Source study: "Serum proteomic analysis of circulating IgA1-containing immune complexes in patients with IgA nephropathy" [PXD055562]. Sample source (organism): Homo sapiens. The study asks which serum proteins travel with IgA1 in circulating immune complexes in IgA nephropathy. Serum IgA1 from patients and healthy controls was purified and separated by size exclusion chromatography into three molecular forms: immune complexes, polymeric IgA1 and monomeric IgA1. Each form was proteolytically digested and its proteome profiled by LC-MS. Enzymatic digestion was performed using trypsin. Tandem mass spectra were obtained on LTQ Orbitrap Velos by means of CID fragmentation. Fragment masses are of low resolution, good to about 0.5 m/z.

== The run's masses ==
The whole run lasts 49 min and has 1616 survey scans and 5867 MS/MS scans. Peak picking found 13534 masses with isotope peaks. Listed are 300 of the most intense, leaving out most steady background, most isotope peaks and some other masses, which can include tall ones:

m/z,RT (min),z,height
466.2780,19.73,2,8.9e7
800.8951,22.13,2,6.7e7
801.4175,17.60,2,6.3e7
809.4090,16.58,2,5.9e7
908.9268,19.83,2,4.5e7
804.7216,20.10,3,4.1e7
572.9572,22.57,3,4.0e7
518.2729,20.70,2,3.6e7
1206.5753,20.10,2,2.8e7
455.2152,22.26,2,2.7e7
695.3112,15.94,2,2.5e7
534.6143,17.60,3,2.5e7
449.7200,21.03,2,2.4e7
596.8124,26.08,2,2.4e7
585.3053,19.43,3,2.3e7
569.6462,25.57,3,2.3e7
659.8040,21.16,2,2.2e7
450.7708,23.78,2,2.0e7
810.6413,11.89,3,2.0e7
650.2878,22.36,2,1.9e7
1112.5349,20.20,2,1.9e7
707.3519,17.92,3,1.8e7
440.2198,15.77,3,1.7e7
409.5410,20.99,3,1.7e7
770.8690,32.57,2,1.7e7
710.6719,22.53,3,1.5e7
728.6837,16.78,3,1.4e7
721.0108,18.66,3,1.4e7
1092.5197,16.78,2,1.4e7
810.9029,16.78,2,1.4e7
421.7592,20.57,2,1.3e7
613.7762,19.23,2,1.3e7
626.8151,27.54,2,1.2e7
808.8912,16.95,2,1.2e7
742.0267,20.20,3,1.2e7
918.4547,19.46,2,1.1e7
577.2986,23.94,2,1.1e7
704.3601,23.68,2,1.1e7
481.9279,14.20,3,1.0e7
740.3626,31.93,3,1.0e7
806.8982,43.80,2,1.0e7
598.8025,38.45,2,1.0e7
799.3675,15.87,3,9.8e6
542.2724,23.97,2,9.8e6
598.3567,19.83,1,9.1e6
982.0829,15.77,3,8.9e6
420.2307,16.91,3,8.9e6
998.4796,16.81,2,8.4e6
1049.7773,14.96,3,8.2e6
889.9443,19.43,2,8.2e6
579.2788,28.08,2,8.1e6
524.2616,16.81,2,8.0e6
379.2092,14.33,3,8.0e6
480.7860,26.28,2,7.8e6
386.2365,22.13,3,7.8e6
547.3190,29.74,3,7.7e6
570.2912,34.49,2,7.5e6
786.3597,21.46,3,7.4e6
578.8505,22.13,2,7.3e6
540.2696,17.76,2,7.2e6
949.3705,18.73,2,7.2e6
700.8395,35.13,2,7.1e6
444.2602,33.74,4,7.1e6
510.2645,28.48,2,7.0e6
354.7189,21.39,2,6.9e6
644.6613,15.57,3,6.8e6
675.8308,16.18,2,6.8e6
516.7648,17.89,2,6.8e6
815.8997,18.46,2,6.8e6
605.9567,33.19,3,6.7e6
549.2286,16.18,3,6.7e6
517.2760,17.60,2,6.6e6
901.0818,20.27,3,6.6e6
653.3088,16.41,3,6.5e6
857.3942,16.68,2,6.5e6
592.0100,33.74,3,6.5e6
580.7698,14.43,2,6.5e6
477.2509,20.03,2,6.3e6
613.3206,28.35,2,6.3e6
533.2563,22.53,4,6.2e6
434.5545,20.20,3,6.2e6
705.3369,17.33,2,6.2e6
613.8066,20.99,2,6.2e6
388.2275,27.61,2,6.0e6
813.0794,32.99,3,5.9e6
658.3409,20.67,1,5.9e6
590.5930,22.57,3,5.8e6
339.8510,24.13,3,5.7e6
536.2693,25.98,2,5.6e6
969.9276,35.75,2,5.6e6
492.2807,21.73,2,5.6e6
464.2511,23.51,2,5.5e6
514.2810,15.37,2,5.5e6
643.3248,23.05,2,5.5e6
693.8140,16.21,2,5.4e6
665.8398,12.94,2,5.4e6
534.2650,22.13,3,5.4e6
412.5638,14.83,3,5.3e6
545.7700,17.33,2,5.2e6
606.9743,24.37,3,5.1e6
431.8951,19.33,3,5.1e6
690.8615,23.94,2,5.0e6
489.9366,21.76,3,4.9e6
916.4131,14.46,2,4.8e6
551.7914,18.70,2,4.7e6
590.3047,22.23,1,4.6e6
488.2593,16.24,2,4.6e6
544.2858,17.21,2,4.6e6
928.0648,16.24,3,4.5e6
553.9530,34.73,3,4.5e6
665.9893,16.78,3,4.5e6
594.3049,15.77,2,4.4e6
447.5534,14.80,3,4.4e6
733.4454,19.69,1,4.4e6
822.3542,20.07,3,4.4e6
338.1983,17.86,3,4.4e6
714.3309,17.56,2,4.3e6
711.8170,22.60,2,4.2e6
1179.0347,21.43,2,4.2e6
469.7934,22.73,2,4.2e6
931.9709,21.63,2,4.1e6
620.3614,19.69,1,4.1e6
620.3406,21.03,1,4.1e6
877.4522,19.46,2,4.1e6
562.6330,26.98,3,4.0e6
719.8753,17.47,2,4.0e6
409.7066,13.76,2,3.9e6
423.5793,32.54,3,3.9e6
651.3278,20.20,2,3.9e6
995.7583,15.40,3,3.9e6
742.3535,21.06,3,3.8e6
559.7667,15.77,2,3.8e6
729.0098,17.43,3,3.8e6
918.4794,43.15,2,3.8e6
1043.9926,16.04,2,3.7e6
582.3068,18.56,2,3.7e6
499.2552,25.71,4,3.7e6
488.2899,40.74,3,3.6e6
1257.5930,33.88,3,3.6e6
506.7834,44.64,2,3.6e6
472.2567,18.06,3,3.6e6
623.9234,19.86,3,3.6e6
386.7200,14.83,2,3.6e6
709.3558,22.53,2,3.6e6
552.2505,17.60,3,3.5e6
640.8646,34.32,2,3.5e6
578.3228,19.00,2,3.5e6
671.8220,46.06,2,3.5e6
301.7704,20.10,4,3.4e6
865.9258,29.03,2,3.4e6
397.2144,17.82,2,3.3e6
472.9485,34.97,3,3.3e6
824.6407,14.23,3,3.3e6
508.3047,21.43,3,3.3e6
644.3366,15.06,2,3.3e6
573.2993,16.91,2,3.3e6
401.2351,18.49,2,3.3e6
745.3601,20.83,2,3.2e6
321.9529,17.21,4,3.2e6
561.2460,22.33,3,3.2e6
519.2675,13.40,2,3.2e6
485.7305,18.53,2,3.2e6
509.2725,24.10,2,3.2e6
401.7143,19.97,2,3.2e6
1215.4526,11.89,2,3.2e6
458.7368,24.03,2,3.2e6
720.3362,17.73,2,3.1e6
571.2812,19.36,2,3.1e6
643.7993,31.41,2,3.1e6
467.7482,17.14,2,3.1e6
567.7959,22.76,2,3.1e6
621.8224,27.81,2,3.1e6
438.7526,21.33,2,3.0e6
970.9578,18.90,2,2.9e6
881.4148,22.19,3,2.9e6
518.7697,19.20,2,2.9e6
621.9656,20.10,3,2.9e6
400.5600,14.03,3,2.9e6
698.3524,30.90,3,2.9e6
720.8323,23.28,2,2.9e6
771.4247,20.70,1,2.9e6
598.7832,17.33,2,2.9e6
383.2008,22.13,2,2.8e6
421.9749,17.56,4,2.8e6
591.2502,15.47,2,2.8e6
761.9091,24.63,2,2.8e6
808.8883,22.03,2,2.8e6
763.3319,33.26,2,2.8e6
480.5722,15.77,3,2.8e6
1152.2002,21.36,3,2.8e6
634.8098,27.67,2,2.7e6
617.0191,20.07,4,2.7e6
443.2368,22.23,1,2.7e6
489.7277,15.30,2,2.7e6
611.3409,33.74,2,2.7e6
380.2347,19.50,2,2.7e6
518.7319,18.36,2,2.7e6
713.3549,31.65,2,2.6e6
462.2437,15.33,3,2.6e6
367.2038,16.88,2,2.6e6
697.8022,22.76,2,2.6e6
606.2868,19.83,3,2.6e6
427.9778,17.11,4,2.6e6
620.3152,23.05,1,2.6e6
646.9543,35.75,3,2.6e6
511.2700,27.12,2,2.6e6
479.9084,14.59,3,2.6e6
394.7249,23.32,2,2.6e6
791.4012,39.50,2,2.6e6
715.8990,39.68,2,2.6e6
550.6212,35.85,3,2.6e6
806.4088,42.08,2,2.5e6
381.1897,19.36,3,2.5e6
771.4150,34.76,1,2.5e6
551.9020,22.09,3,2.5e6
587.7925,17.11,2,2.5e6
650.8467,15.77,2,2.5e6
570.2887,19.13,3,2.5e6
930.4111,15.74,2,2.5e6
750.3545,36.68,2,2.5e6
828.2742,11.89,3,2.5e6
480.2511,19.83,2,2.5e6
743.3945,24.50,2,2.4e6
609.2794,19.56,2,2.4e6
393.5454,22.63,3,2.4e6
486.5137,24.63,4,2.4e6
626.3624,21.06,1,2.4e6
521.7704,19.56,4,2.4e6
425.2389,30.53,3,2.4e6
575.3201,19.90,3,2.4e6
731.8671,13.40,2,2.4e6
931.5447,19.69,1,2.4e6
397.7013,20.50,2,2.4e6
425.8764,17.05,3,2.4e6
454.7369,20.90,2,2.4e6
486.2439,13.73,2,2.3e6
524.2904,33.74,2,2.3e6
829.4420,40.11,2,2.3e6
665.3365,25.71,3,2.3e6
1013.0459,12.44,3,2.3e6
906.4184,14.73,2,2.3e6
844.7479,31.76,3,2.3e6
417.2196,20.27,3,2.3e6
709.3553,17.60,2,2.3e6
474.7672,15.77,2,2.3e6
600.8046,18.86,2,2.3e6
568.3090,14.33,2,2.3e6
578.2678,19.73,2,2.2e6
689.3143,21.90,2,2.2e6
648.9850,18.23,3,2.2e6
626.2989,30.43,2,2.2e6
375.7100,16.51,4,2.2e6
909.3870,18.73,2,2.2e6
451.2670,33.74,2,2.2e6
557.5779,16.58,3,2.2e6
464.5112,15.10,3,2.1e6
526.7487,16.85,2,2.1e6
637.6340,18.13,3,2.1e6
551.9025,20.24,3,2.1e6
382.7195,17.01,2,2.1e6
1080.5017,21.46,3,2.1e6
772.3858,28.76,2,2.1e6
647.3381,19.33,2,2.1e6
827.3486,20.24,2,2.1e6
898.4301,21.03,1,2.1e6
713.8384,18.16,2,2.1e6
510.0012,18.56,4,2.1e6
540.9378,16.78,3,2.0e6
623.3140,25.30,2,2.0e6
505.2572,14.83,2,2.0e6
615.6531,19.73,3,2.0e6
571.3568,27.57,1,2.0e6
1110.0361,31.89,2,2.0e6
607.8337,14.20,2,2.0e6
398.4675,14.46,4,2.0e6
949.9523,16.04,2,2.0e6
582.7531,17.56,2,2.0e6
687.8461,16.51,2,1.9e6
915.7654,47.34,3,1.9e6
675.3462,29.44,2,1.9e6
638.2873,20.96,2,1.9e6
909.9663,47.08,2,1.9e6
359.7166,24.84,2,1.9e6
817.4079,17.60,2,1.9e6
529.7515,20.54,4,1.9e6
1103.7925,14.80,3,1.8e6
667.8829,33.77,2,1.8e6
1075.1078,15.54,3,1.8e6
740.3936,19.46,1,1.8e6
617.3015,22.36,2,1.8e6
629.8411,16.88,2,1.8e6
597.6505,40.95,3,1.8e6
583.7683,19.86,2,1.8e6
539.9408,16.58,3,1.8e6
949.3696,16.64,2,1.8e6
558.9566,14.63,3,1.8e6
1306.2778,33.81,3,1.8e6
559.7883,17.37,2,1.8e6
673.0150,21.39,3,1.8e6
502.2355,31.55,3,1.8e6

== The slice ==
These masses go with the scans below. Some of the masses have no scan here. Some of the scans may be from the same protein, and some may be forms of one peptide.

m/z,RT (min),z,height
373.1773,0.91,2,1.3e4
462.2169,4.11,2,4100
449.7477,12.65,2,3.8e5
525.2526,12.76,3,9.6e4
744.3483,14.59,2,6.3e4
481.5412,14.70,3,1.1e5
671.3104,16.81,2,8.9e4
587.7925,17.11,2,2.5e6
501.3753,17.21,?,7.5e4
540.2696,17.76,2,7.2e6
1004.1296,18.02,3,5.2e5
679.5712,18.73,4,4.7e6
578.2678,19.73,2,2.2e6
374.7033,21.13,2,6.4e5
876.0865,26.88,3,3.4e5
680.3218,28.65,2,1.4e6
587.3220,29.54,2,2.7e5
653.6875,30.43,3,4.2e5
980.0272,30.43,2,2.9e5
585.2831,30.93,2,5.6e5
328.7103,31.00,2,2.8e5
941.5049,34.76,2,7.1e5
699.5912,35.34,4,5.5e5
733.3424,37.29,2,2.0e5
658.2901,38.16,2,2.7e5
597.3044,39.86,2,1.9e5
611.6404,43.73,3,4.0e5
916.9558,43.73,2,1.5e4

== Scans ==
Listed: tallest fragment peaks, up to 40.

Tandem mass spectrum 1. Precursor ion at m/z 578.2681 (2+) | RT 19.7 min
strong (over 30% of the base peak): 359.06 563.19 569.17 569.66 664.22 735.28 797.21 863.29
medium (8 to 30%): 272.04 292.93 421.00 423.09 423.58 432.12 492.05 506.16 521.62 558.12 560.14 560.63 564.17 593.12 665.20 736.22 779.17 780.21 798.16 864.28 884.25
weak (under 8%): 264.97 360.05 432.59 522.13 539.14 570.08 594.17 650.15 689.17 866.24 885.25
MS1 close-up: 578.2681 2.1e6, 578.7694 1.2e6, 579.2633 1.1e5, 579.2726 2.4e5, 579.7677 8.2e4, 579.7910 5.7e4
Explained peaks: none
Sequence: unidentified

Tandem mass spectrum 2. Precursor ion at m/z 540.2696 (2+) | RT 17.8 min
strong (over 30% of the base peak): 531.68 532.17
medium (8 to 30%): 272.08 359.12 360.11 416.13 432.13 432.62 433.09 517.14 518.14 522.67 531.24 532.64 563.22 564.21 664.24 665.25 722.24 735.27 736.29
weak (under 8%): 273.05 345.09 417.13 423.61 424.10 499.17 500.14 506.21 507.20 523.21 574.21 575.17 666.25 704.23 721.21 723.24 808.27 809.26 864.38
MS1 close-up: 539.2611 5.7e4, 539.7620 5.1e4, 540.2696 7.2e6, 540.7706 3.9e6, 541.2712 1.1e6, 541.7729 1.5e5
Explained peaks: y2 = 272.08; b3 = 345.09; y3 = 359.12; b4 = 416.13; y8++ = 432.62; b5-H2O = 499.17; y4 = 506.21; b5 = 517.14; parent-H2O++ = 531.68; parent-NH3++ = 532.17; y5 = 563.22; b6 = 574.21; y6 = 664.24; b7-NH3 = 704.23; b7 = 721.21; y7 = 735.27; b8 = 808.27
Sequence: ICQATGFSPR
Posterior probability: 99%
Source protein: Immunoglobulin heavy constant mu (IGHM, P01871) (or a close relative)

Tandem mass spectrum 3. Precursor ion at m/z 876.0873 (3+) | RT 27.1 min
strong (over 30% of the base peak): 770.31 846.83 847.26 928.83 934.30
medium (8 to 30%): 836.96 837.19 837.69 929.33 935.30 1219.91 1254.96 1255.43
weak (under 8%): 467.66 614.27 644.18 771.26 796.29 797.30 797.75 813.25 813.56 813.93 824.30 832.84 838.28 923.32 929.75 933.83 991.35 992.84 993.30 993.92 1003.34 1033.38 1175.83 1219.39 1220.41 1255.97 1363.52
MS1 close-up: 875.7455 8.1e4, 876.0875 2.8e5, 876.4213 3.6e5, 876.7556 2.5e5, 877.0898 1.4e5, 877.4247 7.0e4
Explained peaks: y8++ = 467.66; b7 = 770.31; b7 isotope = 771.26; y14++ = 796.29; b15++ = 797.30; y7 = 837.19; b16-H2O++ = 837.69; b16++ = 846.83; y17++ = 928.83; y8 = 934.30; y8 isotope = 935.30; b19++ = 1003.34; y9 = 1033.38; y12 = 1363.52
Sequence: GVQKEDIPPADLSDQVPDTESETR
Posterior probability: 90%
Source protein: Complement C3 (C3, P01024)

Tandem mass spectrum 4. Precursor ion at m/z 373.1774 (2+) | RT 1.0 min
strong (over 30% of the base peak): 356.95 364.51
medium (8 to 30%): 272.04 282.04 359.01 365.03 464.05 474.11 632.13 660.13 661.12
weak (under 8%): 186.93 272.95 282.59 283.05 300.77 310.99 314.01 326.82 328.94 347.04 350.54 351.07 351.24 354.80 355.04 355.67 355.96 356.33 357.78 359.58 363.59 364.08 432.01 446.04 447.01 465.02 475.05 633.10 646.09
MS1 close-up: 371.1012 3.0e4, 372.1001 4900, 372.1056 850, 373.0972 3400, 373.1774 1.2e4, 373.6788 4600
Explained peaks: none
Sequence: no confident match

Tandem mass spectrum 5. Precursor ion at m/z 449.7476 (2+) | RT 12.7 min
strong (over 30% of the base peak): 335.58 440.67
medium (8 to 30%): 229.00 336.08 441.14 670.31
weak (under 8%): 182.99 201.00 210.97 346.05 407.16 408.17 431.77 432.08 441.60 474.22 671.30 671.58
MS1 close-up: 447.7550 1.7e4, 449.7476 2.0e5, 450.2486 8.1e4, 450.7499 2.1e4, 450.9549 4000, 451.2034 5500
Explained peaks: none
Sequence: not identified

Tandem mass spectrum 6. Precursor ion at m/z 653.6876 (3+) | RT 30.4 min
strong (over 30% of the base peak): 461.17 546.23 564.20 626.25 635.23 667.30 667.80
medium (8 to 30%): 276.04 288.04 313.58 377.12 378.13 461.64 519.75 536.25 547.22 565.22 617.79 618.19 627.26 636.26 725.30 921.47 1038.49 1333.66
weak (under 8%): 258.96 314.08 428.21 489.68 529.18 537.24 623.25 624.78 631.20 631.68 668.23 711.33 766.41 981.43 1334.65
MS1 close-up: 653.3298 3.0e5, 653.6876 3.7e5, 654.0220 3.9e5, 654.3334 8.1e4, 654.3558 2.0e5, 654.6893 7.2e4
Explained peaks: y6++ = 313.58; b4 = 428.21; y9++ = 461.17; y10++ = 489.68; b12++ = 519.75; y5 = 529.18; b14++ = 617.79; y14++ = 624.78; y6 = 626.25; y6 isotope = 627.26; b15++ = 667.30; b7 = 711.33; y7 = 725.30; y17++ = 766.41; y9 = 921.47; b11 = 981.43; b12 = 1038.49; b15 = 1333.66; b15 isotope = 1334.65
Sequence: TVVQPSVGAAAGPVVPPCPGR
Posterior probability: 90%
Source protein: Alpha-2-HS-glycoprotein (AHSG, P02765)

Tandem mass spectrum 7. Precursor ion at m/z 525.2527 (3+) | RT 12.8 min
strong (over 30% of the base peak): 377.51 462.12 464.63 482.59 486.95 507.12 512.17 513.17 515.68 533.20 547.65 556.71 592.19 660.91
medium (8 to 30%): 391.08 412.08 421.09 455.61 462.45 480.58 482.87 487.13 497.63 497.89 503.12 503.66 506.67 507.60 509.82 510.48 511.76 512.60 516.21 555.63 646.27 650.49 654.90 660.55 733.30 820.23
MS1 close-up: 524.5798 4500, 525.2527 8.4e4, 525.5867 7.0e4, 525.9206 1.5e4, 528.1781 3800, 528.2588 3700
Explained peaks: b8++ = 377.51; y3 = 391.08; b9-H2O++ = 412.08; b9++ = 421.09; b10-H2O++ = 455.61; y4 = 462.12; b10++ = 464.63; y5-NH3 = 516.21; y5 = 533.20; b12++ = 556.71; b13++ = 592.19; y6 = 646.27; y7 = 733.30
Sequence: PGKSPDGDSSLAASER
Posterior probability: 90%
Source protein: Mannose-binding protein C (MBL2, P11226)

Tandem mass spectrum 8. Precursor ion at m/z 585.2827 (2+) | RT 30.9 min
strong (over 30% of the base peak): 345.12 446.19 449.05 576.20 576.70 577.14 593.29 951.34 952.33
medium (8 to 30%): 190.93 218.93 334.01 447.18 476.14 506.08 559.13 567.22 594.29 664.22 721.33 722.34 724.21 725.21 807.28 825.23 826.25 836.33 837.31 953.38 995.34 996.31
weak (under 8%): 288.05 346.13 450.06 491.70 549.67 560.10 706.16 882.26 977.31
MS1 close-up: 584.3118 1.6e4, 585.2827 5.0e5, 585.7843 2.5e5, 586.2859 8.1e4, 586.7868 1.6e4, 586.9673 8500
Explained peaks: y2 = 288.05; b3 = 345.12; parent-H2O++ = 576.20; y6-H2O = 807.28; y6 = 825.23; y6 isotope = 826.25; b7 = 882.26; b8-H2O = 977.31; b8 = 995.34; b8 isotope = 996.31
Sequence: SEKNYMELR
Posterior probability: 30%
Not ruled out: ICQEYSGTLR, 25%
More than one peptide fits the precursor and some of the fragments.

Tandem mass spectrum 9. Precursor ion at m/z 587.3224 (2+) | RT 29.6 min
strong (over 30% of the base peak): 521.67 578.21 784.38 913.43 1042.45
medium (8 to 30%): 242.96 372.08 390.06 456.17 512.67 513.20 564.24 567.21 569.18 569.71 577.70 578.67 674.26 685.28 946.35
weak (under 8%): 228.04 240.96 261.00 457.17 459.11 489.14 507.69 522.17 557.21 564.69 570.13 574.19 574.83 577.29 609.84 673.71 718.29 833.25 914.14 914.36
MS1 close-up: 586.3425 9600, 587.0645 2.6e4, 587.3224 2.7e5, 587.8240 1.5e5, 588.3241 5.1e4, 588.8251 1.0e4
Explained peaks: b2 = 228.04; y2-H2O = 242.96; y2 = 261.00; y3-H2O = 372.08; y3 = 390.06; b4 = 456.17; y4 = 489.14; b9++ = 521.67; b5-NH3 = 567.21; parent-H2O++ = 578.21; b6 = 685.28; y6 = 718.29; b7 = 784.38; y7 = 833.25; b8 = 913.43; y8 = 946.35; b9 = 1042.45
Sequence: VKIDQTVEEL
Posterior probability: 99%
Source protein: Apolipoprotein A-IV (APOA4, P06727)

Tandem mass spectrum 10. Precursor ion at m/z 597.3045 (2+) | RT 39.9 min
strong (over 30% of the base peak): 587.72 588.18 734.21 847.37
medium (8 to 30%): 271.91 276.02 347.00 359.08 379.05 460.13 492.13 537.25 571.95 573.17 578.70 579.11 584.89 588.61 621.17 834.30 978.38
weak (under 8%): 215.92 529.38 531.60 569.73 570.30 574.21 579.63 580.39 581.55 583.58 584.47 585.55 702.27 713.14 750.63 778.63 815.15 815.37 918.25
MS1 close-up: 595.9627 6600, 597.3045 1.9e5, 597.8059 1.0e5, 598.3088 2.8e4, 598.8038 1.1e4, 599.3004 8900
Explained peaks: b2 = 215.92; y2 = 276.02; b3 = 347.00; y3 = 379.05; b4 = 460.13; y4 = 492.13; b5 = 573.17; parent-H2O++ = 588.18; y5 = 621.17; b6 = 702.27; y6 = 734.21; b7 = 815.37; y7 = 847.37; b8 = 918.25; y8 = 978.38
Sequence: NTMILEICTR
Posterior probability: 99%
Source protein: Complement C3 (C3, P01024)

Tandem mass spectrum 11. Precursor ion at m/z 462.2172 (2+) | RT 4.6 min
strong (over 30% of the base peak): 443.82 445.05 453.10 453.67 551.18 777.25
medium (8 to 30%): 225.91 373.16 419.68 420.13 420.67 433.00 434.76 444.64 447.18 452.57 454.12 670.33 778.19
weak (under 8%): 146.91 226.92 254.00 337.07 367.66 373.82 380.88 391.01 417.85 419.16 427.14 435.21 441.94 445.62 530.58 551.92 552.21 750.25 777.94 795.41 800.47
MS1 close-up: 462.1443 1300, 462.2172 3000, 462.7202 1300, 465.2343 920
Explained peaks: y1 = 146.91; y3 = 373.16; parent-H2O++ = 453.10; b4 = 551.18; b6 = 777.25; y6 = 795.41
Sequence: QFM(+15.99)QEPK
Posterior probability: 65%
Source protein: Inter-alpha-trypsin inhibitor heavy chain H2 (ITIH2, P19823), if the peptide is right

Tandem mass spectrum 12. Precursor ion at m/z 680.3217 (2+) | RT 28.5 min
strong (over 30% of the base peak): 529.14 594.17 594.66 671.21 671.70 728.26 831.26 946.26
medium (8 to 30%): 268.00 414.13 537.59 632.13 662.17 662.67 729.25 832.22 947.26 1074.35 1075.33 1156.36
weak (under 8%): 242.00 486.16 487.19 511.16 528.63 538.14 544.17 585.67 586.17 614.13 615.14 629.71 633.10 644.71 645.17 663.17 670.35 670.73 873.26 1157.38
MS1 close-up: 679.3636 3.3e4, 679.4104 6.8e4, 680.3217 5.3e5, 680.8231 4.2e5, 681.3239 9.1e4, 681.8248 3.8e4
Explained peaks: b3-H2O = 268.00; b4 = 414.13; y4 = 487.19; b5-H2O = 511.16; y10-H2O++ = 528.63; b5 = 529.14; y10++ = 537.59; y5 = 544.17; y11++ = 594.17; b6 = 632.13; b6 isotope = 633.10; y12++ = 645.17; parent-H2O++ = 671.21; y7 = 728.26; b7 = 729.25; y8 = 831.26; y8 isotope = 832.22; b9 = 873.26; y9 = 946.26; y9 isotope = 947.26; y10 = 1074.35; y10 isotope = 1075.33; b11 = 1156.36; b11 isotope = 1157.38
Sequence: ATLQDCPSGPWGK
Posterior probability: 99%
Source protein: CD5 antigen-like (CD5L, O43866)

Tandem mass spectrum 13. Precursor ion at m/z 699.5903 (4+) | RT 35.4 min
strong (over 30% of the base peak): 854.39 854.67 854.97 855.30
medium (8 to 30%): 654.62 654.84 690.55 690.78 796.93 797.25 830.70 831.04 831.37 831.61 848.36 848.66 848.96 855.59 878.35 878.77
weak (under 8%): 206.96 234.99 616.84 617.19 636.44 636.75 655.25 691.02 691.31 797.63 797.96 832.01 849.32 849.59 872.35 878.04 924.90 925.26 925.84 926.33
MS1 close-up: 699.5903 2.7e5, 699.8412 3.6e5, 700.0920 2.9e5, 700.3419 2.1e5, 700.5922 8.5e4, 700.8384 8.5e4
Explained peaks: none
Sequence: unknown

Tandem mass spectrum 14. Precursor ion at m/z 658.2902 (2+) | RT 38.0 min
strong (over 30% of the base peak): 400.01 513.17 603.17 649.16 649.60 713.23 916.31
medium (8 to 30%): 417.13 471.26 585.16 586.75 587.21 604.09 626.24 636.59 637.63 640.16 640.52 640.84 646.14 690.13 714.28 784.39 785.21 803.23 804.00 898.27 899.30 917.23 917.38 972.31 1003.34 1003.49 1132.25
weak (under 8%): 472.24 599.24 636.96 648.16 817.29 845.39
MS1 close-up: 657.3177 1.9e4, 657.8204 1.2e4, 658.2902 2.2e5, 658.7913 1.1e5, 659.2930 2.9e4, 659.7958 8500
Explained peaks: b5 = 471.26; y4 = 587.21; parent-H2O++ = 649.16; y6 = 845.39; y7-H2O = 898.27; y7 = 916.31; y7 isotope = 917.23; y8 = 1003.34
Sequence: ALKSAEEM(+15.99)YEE
Posterior probability: 95%
Source protein: Protein piccolo (PCLO, Q9Y6V0)

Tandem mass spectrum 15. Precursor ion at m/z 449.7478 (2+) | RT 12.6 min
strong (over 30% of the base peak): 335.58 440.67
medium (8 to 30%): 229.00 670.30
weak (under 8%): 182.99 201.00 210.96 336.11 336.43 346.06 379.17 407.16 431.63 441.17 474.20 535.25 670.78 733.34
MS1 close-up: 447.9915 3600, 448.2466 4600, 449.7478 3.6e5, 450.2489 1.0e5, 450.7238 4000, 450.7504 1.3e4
Explained peaks: a2 = 201.00; b2-H2O = 210.96; b2 = 229.00; b4-H2O = 379.17; parent-H2O++ = 440.67; y6 = 670.30; b7-H2O = 733.34
Sequence: DLPAQLLE
Posterior probability: 30%
Source protein: Raftlin (RFTN1, Q14699), if the peptide is right

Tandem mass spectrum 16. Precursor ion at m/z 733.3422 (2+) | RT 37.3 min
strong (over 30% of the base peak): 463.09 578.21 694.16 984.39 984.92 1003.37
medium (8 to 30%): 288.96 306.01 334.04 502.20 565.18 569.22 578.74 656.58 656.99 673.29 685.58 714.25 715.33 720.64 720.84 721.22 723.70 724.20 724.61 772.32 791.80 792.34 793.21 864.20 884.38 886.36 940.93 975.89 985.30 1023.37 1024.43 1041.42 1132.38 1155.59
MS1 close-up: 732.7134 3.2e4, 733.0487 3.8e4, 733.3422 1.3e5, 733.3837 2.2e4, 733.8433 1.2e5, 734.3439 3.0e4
Explained peaks: a2 = 306.01; b2 = 334.04; b3 = 463.09; y8++ = 502.20; y4 = 565.18; b5 = 673.29; y5 = 694.16; parent-H2O++ = 724.20; b6 = 772.32; y6 = 793.21; y8 = 1003.37; y9 = 1132.38
Sequence: WFEPLVEDM(+15.99)QR
Posterior probability: 99%
Source protein: Apolipoprotein E (APOE, P02649)

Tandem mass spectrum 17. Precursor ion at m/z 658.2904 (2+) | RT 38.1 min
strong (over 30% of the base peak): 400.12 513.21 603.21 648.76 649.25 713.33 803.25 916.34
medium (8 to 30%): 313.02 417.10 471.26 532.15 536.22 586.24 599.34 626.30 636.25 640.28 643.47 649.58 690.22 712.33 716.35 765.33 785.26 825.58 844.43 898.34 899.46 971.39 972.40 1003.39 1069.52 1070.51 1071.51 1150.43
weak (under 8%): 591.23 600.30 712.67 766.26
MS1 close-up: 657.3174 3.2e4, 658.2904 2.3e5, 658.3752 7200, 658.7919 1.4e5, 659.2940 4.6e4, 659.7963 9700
Explained peaks: none
Sequence: no confident match

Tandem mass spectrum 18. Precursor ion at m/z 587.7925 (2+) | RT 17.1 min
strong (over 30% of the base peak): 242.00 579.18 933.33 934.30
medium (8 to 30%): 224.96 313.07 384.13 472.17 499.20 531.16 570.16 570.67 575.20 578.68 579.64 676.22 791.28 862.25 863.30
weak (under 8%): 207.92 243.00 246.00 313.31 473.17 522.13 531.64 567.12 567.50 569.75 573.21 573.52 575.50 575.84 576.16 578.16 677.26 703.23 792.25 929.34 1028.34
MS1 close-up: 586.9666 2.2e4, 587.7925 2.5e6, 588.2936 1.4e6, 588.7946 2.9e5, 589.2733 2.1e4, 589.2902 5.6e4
Explained peaks: b2-NH3 = 224.96; b2 = 242.00; y2 = 246.00; b3 = 313.07; b4 = 384.13; y4 = 472.17; y4 isotope = 473.17; b5 = 499.20; y10-H2O++ = 522.13; y10++ = 531.16; y5 = 575.20; parent-H2O++ = 579.18; y6 = 676.22; y6 isotope = 677.26; b7 = 703.23; y7 = 791.28; y7 isotope = 792.25; y8 = 862.25; y8 isotope = 863.30; b9 = 929.34; y9 = 933.33; y9 isotope = 934.30; b10 = 1028.34
Sequence: LQAADTCPEVK
Posterior probability: 99%
Source protein: Ficolin-2 (FCN2, Q15485)

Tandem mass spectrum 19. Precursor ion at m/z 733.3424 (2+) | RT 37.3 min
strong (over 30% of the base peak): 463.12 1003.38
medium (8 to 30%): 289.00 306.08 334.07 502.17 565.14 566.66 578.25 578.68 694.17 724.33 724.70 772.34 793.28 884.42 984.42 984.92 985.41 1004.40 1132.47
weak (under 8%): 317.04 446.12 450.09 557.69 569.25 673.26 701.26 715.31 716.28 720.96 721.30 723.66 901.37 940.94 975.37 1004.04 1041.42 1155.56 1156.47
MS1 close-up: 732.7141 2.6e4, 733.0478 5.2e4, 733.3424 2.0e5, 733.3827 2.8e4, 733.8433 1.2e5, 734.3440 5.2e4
Same precursor as scan 16 and at about the same time. Shared peaks include scan 16's b5, b6, y4, y5, y6, y8, y8++ and y9.
Explained peaks: a2 = 306.08; b2-NH3 = 317.04; b2 = 334.07; b3-NH3 = 446.12; y3 = 450.09; b3 = 463.12; y8++ = 502.17; y9-H2O++ = 557.69; y4 = 565.14; y9++ = 566.66; b5 = 673.26; y5 = 694.17; parent-H2O++ = 724.33; b6 = 772.34; y6 = 793.28; b7 = 901.37; y8 = 1003.38; y9 = 1132.47
Sequence: WFEPLVEDM(+15.99)QR
Posterior probability: 99%
Source protein: Apolipoprotein E (APOE, P02649)

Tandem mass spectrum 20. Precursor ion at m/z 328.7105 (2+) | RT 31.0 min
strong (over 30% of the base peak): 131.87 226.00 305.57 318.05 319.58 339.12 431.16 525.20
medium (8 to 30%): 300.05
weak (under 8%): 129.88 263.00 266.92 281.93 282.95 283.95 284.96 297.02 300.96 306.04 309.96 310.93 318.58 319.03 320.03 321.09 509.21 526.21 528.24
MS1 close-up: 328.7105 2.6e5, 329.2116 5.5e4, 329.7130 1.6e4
Explained peaks: b2 = 226.00; y3-NH3 = 300.05; parent-H2O++ = 319.58; y5 = 431.16
Sequence: KPGGGLK
Posterior probability: 55%
Not ruled out: GAPGKVK, 5%
More than one peptide fits the precursor and some of the fragments.

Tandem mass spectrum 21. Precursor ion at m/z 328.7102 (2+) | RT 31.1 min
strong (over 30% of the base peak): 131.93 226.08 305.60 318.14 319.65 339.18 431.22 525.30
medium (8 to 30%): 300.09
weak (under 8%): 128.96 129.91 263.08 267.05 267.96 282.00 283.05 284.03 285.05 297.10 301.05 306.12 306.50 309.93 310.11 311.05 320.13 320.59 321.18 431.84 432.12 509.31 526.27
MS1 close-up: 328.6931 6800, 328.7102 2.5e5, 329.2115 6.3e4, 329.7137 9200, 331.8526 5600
Explained peaks: b2 = 226.08; y3-NH3 = 300.09; parent-H2O++ = 319.65; y5 = 431.22
Sequence: KPGGGLK
Posterior probability: 55%
Not ruled out: GAPGKVK, 5%
More than one peptide fits the precursor and some of the fragments.

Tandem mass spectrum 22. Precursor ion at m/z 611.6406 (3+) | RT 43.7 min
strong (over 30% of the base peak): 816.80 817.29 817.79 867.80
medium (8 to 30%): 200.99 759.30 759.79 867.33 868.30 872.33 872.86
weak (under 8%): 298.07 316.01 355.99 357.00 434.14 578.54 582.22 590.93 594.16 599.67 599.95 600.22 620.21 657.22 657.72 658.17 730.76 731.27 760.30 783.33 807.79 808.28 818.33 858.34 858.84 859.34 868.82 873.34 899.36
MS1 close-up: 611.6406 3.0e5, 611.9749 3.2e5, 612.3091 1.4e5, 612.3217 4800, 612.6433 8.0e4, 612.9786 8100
Explained peaks: b2 = 200.99; y11++ = 657.22; y12++ = 730.76; y13++ = 759.30; y14++ = 816.80; y15-H2O++ = 858.34; y15++ = 867.80
Sequence: VTDGFSSLKDYWSTVK
Posterior probability: 99%
Source protein: Apolipoprotein C-III (APOC3, P02656)

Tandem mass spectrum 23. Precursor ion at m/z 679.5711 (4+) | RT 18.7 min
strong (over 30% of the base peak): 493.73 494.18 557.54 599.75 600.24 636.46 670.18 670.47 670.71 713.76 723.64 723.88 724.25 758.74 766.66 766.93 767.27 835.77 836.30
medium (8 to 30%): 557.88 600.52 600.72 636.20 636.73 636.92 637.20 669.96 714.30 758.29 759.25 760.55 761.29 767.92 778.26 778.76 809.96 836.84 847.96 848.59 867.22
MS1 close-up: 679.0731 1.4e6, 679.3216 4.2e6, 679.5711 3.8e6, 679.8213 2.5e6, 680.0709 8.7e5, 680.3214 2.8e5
Explained peaks: none
Sequence: not identified

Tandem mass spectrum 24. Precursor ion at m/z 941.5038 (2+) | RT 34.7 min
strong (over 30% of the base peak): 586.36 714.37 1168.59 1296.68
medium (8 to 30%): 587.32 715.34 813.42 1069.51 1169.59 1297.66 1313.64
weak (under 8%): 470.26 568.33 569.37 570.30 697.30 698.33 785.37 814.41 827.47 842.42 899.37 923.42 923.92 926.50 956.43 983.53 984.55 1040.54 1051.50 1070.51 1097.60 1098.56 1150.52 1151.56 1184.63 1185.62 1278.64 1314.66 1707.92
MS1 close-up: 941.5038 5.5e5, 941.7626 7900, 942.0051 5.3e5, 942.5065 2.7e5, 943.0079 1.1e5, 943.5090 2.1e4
Explained peaks: none
Sequence: unknown

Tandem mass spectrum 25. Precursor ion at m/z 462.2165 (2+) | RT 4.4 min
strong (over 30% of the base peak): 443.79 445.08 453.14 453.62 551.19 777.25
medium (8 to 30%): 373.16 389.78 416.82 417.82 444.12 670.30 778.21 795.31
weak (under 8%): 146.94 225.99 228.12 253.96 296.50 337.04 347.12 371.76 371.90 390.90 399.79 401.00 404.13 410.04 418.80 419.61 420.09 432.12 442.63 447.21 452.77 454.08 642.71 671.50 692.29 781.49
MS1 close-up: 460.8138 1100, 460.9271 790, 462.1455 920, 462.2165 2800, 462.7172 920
Explained peaks: none
Sequence: not identified

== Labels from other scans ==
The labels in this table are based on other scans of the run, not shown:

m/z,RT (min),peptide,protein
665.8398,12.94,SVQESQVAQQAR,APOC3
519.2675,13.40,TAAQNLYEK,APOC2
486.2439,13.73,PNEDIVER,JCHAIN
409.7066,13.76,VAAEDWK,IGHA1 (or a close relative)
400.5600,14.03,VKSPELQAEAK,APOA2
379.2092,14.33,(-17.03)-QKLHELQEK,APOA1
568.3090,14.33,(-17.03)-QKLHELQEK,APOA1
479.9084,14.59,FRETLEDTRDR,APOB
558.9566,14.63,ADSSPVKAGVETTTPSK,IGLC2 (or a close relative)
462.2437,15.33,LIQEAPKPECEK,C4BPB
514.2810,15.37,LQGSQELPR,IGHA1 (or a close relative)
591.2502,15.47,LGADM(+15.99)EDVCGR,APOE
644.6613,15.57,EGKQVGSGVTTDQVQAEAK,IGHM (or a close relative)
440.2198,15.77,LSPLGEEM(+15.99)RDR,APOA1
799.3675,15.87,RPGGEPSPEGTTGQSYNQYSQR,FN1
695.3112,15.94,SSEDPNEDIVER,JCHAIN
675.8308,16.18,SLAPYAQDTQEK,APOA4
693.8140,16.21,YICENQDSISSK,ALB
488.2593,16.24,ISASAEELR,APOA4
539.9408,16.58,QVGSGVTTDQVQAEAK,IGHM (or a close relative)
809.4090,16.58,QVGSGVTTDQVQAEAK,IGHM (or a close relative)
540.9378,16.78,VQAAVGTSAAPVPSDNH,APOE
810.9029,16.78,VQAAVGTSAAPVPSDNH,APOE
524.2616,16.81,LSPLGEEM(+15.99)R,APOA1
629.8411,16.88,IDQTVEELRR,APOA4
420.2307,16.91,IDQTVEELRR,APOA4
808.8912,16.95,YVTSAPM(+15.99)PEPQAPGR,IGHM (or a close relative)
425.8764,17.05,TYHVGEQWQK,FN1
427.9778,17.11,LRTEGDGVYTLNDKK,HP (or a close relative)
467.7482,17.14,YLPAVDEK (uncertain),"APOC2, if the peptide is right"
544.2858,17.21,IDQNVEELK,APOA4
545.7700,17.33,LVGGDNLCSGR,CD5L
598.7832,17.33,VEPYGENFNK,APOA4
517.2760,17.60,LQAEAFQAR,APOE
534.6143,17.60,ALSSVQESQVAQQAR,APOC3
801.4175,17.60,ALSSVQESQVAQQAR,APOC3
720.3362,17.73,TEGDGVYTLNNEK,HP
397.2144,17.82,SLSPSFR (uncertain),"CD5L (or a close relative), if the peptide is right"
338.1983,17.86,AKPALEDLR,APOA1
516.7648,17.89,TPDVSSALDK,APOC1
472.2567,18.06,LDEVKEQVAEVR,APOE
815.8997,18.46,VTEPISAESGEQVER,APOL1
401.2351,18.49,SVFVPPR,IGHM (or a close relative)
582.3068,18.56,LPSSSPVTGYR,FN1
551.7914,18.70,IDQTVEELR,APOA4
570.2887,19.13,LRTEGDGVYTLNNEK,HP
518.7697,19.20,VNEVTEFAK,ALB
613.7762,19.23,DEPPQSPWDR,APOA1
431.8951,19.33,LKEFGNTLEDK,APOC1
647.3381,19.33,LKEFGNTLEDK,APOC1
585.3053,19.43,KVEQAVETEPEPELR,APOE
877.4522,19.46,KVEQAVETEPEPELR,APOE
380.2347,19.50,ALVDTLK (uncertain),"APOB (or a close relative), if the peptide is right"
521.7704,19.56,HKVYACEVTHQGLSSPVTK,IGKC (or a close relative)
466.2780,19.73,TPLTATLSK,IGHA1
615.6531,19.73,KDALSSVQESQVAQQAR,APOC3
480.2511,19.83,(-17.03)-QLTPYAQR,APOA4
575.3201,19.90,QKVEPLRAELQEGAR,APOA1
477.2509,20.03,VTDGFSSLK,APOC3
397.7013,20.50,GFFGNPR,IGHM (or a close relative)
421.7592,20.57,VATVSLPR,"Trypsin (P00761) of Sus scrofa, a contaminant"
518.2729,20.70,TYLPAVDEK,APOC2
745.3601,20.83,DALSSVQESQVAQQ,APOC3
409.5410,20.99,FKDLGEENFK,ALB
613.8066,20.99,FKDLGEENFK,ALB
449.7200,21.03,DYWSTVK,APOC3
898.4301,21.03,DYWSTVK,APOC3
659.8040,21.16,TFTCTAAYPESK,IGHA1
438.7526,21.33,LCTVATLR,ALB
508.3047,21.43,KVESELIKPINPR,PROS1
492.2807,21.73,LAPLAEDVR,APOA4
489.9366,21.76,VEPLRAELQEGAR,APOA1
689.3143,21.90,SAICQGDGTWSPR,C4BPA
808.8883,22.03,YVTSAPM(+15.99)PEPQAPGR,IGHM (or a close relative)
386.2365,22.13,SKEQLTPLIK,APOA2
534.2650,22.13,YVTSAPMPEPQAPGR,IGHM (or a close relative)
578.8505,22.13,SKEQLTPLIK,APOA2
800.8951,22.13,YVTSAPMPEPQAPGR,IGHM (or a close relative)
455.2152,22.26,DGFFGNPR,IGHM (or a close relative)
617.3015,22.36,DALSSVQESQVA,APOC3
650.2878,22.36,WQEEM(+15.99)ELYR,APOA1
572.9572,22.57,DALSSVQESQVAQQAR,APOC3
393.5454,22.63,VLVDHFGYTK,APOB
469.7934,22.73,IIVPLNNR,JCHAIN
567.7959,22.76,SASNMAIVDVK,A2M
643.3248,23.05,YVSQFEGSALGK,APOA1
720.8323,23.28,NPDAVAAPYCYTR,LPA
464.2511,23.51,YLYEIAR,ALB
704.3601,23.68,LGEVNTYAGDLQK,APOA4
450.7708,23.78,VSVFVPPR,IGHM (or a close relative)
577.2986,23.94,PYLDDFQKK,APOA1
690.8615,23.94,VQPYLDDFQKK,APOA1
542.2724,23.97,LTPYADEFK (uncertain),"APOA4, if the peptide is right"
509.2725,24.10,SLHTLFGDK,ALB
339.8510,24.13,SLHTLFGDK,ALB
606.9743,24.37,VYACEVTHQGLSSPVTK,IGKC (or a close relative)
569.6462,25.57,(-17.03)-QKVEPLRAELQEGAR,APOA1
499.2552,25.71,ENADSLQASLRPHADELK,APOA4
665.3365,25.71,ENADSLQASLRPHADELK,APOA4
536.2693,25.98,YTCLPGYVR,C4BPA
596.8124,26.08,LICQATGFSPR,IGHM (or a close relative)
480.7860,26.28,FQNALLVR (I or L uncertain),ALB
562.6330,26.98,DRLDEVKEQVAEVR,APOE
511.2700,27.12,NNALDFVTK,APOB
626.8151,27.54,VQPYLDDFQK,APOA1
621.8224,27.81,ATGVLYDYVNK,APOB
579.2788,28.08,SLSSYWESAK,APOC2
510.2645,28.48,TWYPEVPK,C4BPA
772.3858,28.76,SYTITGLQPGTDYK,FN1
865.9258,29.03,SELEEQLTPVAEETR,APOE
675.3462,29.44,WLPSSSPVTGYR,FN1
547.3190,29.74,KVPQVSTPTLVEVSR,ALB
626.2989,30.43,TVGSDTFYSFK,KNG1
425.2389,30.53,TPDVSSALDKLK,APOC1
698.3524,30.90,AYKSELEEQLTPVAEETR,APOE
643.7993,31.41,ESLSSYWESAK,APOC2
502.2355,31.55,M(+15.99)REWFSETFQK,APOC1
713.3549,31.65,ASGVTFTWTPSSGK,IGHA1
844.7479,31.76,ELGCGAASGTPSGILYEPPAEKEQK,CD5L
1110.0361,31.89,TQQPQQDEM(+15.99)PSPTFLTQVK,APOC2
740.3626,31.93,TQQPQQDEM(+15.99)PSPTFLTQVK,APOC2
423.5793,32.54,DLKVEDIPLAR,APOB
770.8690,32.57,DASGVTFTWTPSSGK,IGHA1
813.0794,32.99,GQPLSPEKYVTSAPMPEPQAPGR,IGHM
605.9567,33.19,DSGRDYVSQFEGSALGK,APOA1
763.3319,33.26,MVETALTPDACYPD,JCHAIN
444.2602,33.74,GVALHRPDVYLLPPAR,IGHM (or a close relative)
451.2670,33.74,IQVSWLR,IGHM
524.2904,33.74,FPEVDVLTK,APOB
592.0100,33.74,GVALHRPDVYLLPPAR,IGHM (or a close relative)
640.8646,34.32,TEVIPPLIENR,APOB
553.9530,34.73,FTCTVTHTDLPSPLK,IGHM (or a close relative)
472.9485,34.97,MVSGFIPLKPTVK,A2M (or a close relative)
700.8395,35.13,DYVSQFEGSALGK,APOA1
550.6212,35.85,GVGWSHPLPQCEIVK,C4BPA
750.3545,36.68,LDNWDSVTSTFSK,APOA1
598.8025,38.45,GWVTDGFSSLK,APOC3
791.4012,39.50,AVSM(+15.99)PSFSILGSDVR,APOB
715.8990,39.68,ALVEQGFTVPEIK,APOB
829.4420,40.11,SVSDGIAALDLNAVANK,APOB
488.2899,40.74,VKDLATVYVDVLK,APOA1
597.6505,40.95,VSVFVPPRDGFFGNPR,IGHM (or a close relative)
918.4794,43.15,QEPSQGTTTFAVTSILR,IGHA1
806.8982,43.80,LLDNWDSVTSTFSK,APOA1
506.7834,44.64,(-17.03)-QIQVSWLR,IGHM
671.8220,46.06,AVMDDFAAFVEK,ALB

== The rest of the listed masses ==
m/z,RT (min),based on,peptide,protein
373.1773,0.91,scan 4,not assigned,-
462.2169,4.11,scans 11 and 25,QFM(+15.99)QEPK (uncertain),"ITIH2, if the peptide is right"
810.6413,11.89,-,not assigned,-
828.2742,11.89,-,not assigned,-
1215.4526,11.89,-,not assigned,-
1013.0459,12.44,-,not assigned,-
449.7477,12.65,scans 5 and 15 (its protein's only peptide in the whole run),DLPAQLLE (only a guess),"RFTN1, if the peptide is right (rests on one peptide)"
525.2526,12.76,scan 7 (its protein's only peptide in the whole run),PGKSPDGDSSLAASER,MBL2 (rests on one peptide)
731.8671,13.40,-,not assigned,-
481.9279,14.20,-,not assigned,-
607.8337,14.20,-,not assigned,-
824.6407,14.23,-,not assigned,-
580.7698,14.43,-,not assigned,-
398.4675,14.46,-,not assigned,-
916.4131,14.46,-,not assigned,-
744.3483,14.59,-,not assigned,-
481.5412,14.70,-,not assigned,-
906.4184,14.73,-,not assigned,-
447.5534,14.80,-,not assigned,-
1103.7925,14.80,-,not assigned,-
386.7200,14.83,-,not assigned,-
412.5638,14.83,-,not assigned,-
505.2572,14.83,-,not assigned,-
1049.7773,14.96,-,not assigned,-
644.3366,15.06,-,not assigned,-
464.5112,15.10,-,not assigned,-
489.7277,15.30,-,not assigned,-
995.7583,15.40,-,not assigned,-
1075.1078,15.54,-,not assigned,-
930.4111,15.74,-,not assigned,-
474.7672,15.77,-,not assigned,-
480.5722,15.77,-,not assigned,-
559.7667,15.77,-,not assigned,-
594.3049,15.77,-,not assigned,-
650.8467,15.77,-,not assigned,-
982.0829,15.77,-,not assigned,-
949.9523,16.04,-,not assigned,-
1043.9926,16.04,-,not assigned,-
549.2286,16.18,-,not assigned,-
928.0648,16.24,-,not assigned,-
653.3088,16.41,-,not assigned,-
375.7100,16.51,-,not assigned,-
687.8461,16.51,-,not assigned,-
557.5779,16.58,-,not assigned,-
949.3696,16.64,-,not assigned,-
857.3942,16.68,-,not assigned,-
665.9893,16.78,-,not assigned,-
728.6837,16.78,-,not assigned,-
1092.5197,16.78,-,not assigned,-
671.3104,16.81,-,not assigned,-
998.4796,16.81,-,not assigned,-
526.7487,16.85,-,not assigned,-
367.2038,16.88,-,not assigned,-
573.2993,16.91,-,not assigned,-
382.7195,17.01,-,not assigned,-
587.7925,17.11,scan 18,LQAADTCPEVK,FCN2
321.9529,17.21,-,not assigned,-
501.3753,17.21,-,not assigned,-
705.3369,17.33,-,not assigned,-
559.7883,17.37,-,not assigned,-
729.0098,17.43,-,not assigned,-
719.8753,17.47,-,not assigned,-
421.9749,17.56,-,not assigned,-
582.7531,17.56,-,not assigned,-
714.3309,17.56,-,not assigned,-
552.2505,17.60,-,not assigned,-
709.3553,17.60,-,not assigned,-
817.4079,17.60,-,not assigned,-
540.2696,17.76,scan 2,ICQATGFSPR,IGHM (or a close relative)
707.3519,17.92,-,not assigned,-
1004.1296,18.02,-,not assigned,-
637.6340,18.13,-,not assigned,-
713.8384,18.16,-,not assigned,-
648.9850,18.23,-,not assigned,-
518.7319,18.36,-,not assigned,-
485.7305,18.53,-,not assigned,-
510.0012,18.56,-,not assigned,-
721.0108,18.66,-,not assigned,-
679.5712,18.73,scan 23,not assigned,-
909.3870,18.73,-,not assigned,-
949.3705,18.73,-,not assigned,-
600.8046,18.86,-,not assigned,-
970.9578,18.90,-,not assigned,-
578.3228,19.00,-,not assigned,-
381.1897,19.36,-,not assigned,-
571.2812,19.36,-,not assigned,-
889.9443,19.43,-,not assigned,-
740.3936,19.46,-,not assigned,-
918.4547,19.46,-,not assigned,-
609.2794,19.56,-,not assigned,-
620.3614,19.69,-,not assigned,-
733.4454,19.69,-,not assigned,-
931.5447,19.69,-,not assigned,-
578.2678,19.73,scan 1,not assigned,-
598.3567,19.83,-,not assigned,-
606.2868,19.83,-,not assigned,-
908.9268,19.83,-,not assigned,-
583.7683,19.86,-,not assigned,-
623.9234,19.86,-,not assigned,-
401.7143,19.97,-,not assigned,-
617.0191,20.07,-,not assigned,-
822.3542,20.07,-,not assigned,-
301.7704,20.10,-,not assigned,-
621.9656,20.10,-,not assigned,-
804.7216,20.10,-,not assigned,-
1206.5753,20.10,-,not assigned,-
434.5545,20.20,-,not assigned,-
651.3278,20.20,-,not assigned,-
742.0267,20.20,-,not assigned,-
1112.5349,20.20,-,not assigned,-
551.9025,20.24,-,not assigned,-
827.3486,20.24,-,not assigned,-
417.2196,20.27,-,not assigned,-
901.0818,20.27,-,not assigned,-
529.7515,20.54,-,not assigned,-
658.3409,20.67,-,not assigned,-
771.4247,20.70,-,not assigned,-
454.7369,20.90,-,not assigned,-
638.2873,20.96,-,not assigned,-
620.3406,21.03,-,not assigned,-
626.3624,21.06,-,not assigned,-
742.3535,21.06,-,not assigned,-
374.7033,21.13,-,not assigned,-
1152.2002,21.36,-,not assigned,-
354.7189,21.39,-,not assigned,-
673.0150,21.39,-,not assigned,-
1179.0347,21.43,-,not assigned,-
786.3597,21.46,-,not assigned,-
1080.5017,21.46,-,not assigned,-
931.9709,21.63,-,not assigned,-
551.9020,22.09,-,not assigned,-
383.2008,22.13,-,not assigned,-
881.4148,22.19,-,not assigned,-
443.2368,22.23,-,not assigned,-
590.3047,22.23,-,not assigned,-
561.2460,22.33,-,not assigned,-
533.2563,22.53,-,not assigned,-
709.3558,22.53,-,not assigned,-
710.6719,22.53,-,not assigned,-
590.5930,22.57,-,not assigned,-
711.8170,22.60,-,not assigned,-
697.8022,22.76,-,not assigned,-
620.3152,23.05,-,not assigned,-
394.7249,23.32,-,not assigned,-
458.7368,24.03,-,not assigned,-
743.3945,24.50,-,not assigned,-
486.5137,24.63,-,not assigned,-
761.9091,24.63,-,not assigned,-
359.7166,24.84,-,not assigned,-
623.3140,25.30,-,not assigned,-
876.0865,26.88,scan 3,GVQKEDIPPADLSDQVPDTESETR,C3
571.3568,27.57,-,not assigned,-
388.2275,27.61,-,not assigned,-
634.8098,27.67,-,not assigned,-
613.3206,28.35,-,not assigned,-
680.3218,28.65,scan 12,ATLQDCPSGPWGK,CD5L
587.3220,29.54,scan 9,VKIDQTVEEL,APOA4
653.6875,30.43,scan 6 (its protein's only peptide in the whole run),TVVQPSVGAAAGPVVPPCPGR,AHSG (rests on one peptide)
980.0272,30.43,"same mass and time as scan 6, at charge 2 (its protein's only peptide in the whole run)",TVVQPSVGAAAGPVVPPCPGR,AHSG (rests on one peptide)
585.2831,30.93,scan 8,SEKNYMELR (only a guess),-
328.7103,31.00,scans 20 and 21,KPGGGLK (uncertain),-
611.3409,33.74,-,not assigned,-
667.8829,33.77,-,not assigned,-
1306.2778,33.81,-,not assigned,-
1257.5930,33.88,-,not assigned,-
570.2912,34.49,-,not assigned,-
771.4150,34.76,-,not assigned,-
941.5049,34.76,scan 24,not assigned,-
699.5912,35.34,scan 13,not assigned,-
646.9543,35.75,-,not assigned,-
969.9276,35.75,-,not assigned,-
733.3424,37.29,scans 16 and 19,WFEPLVEDM(+15.99)QR,APOE
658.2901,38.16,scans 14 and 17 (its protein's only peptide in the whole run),ALKSAEEM(+15.99)YEE,PCLO (rests on one peptide)
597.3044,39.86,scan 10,NTMILEICTR,C3
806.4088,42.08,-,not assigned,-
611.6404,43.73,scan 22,VTDGFSSLKDYWSTVK,APOC3
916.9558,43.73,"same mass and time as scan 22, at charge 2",VTDGFSSLKDYWSTVK,APOC3
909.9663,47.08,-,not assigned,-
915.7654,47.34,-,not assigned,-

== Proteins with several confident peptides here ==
- Scans 3 and 10: 2 peptides of Complement C3 (C3, P01024). These scans cover residues 956-979 and 1382-1391 of its 1663 residues.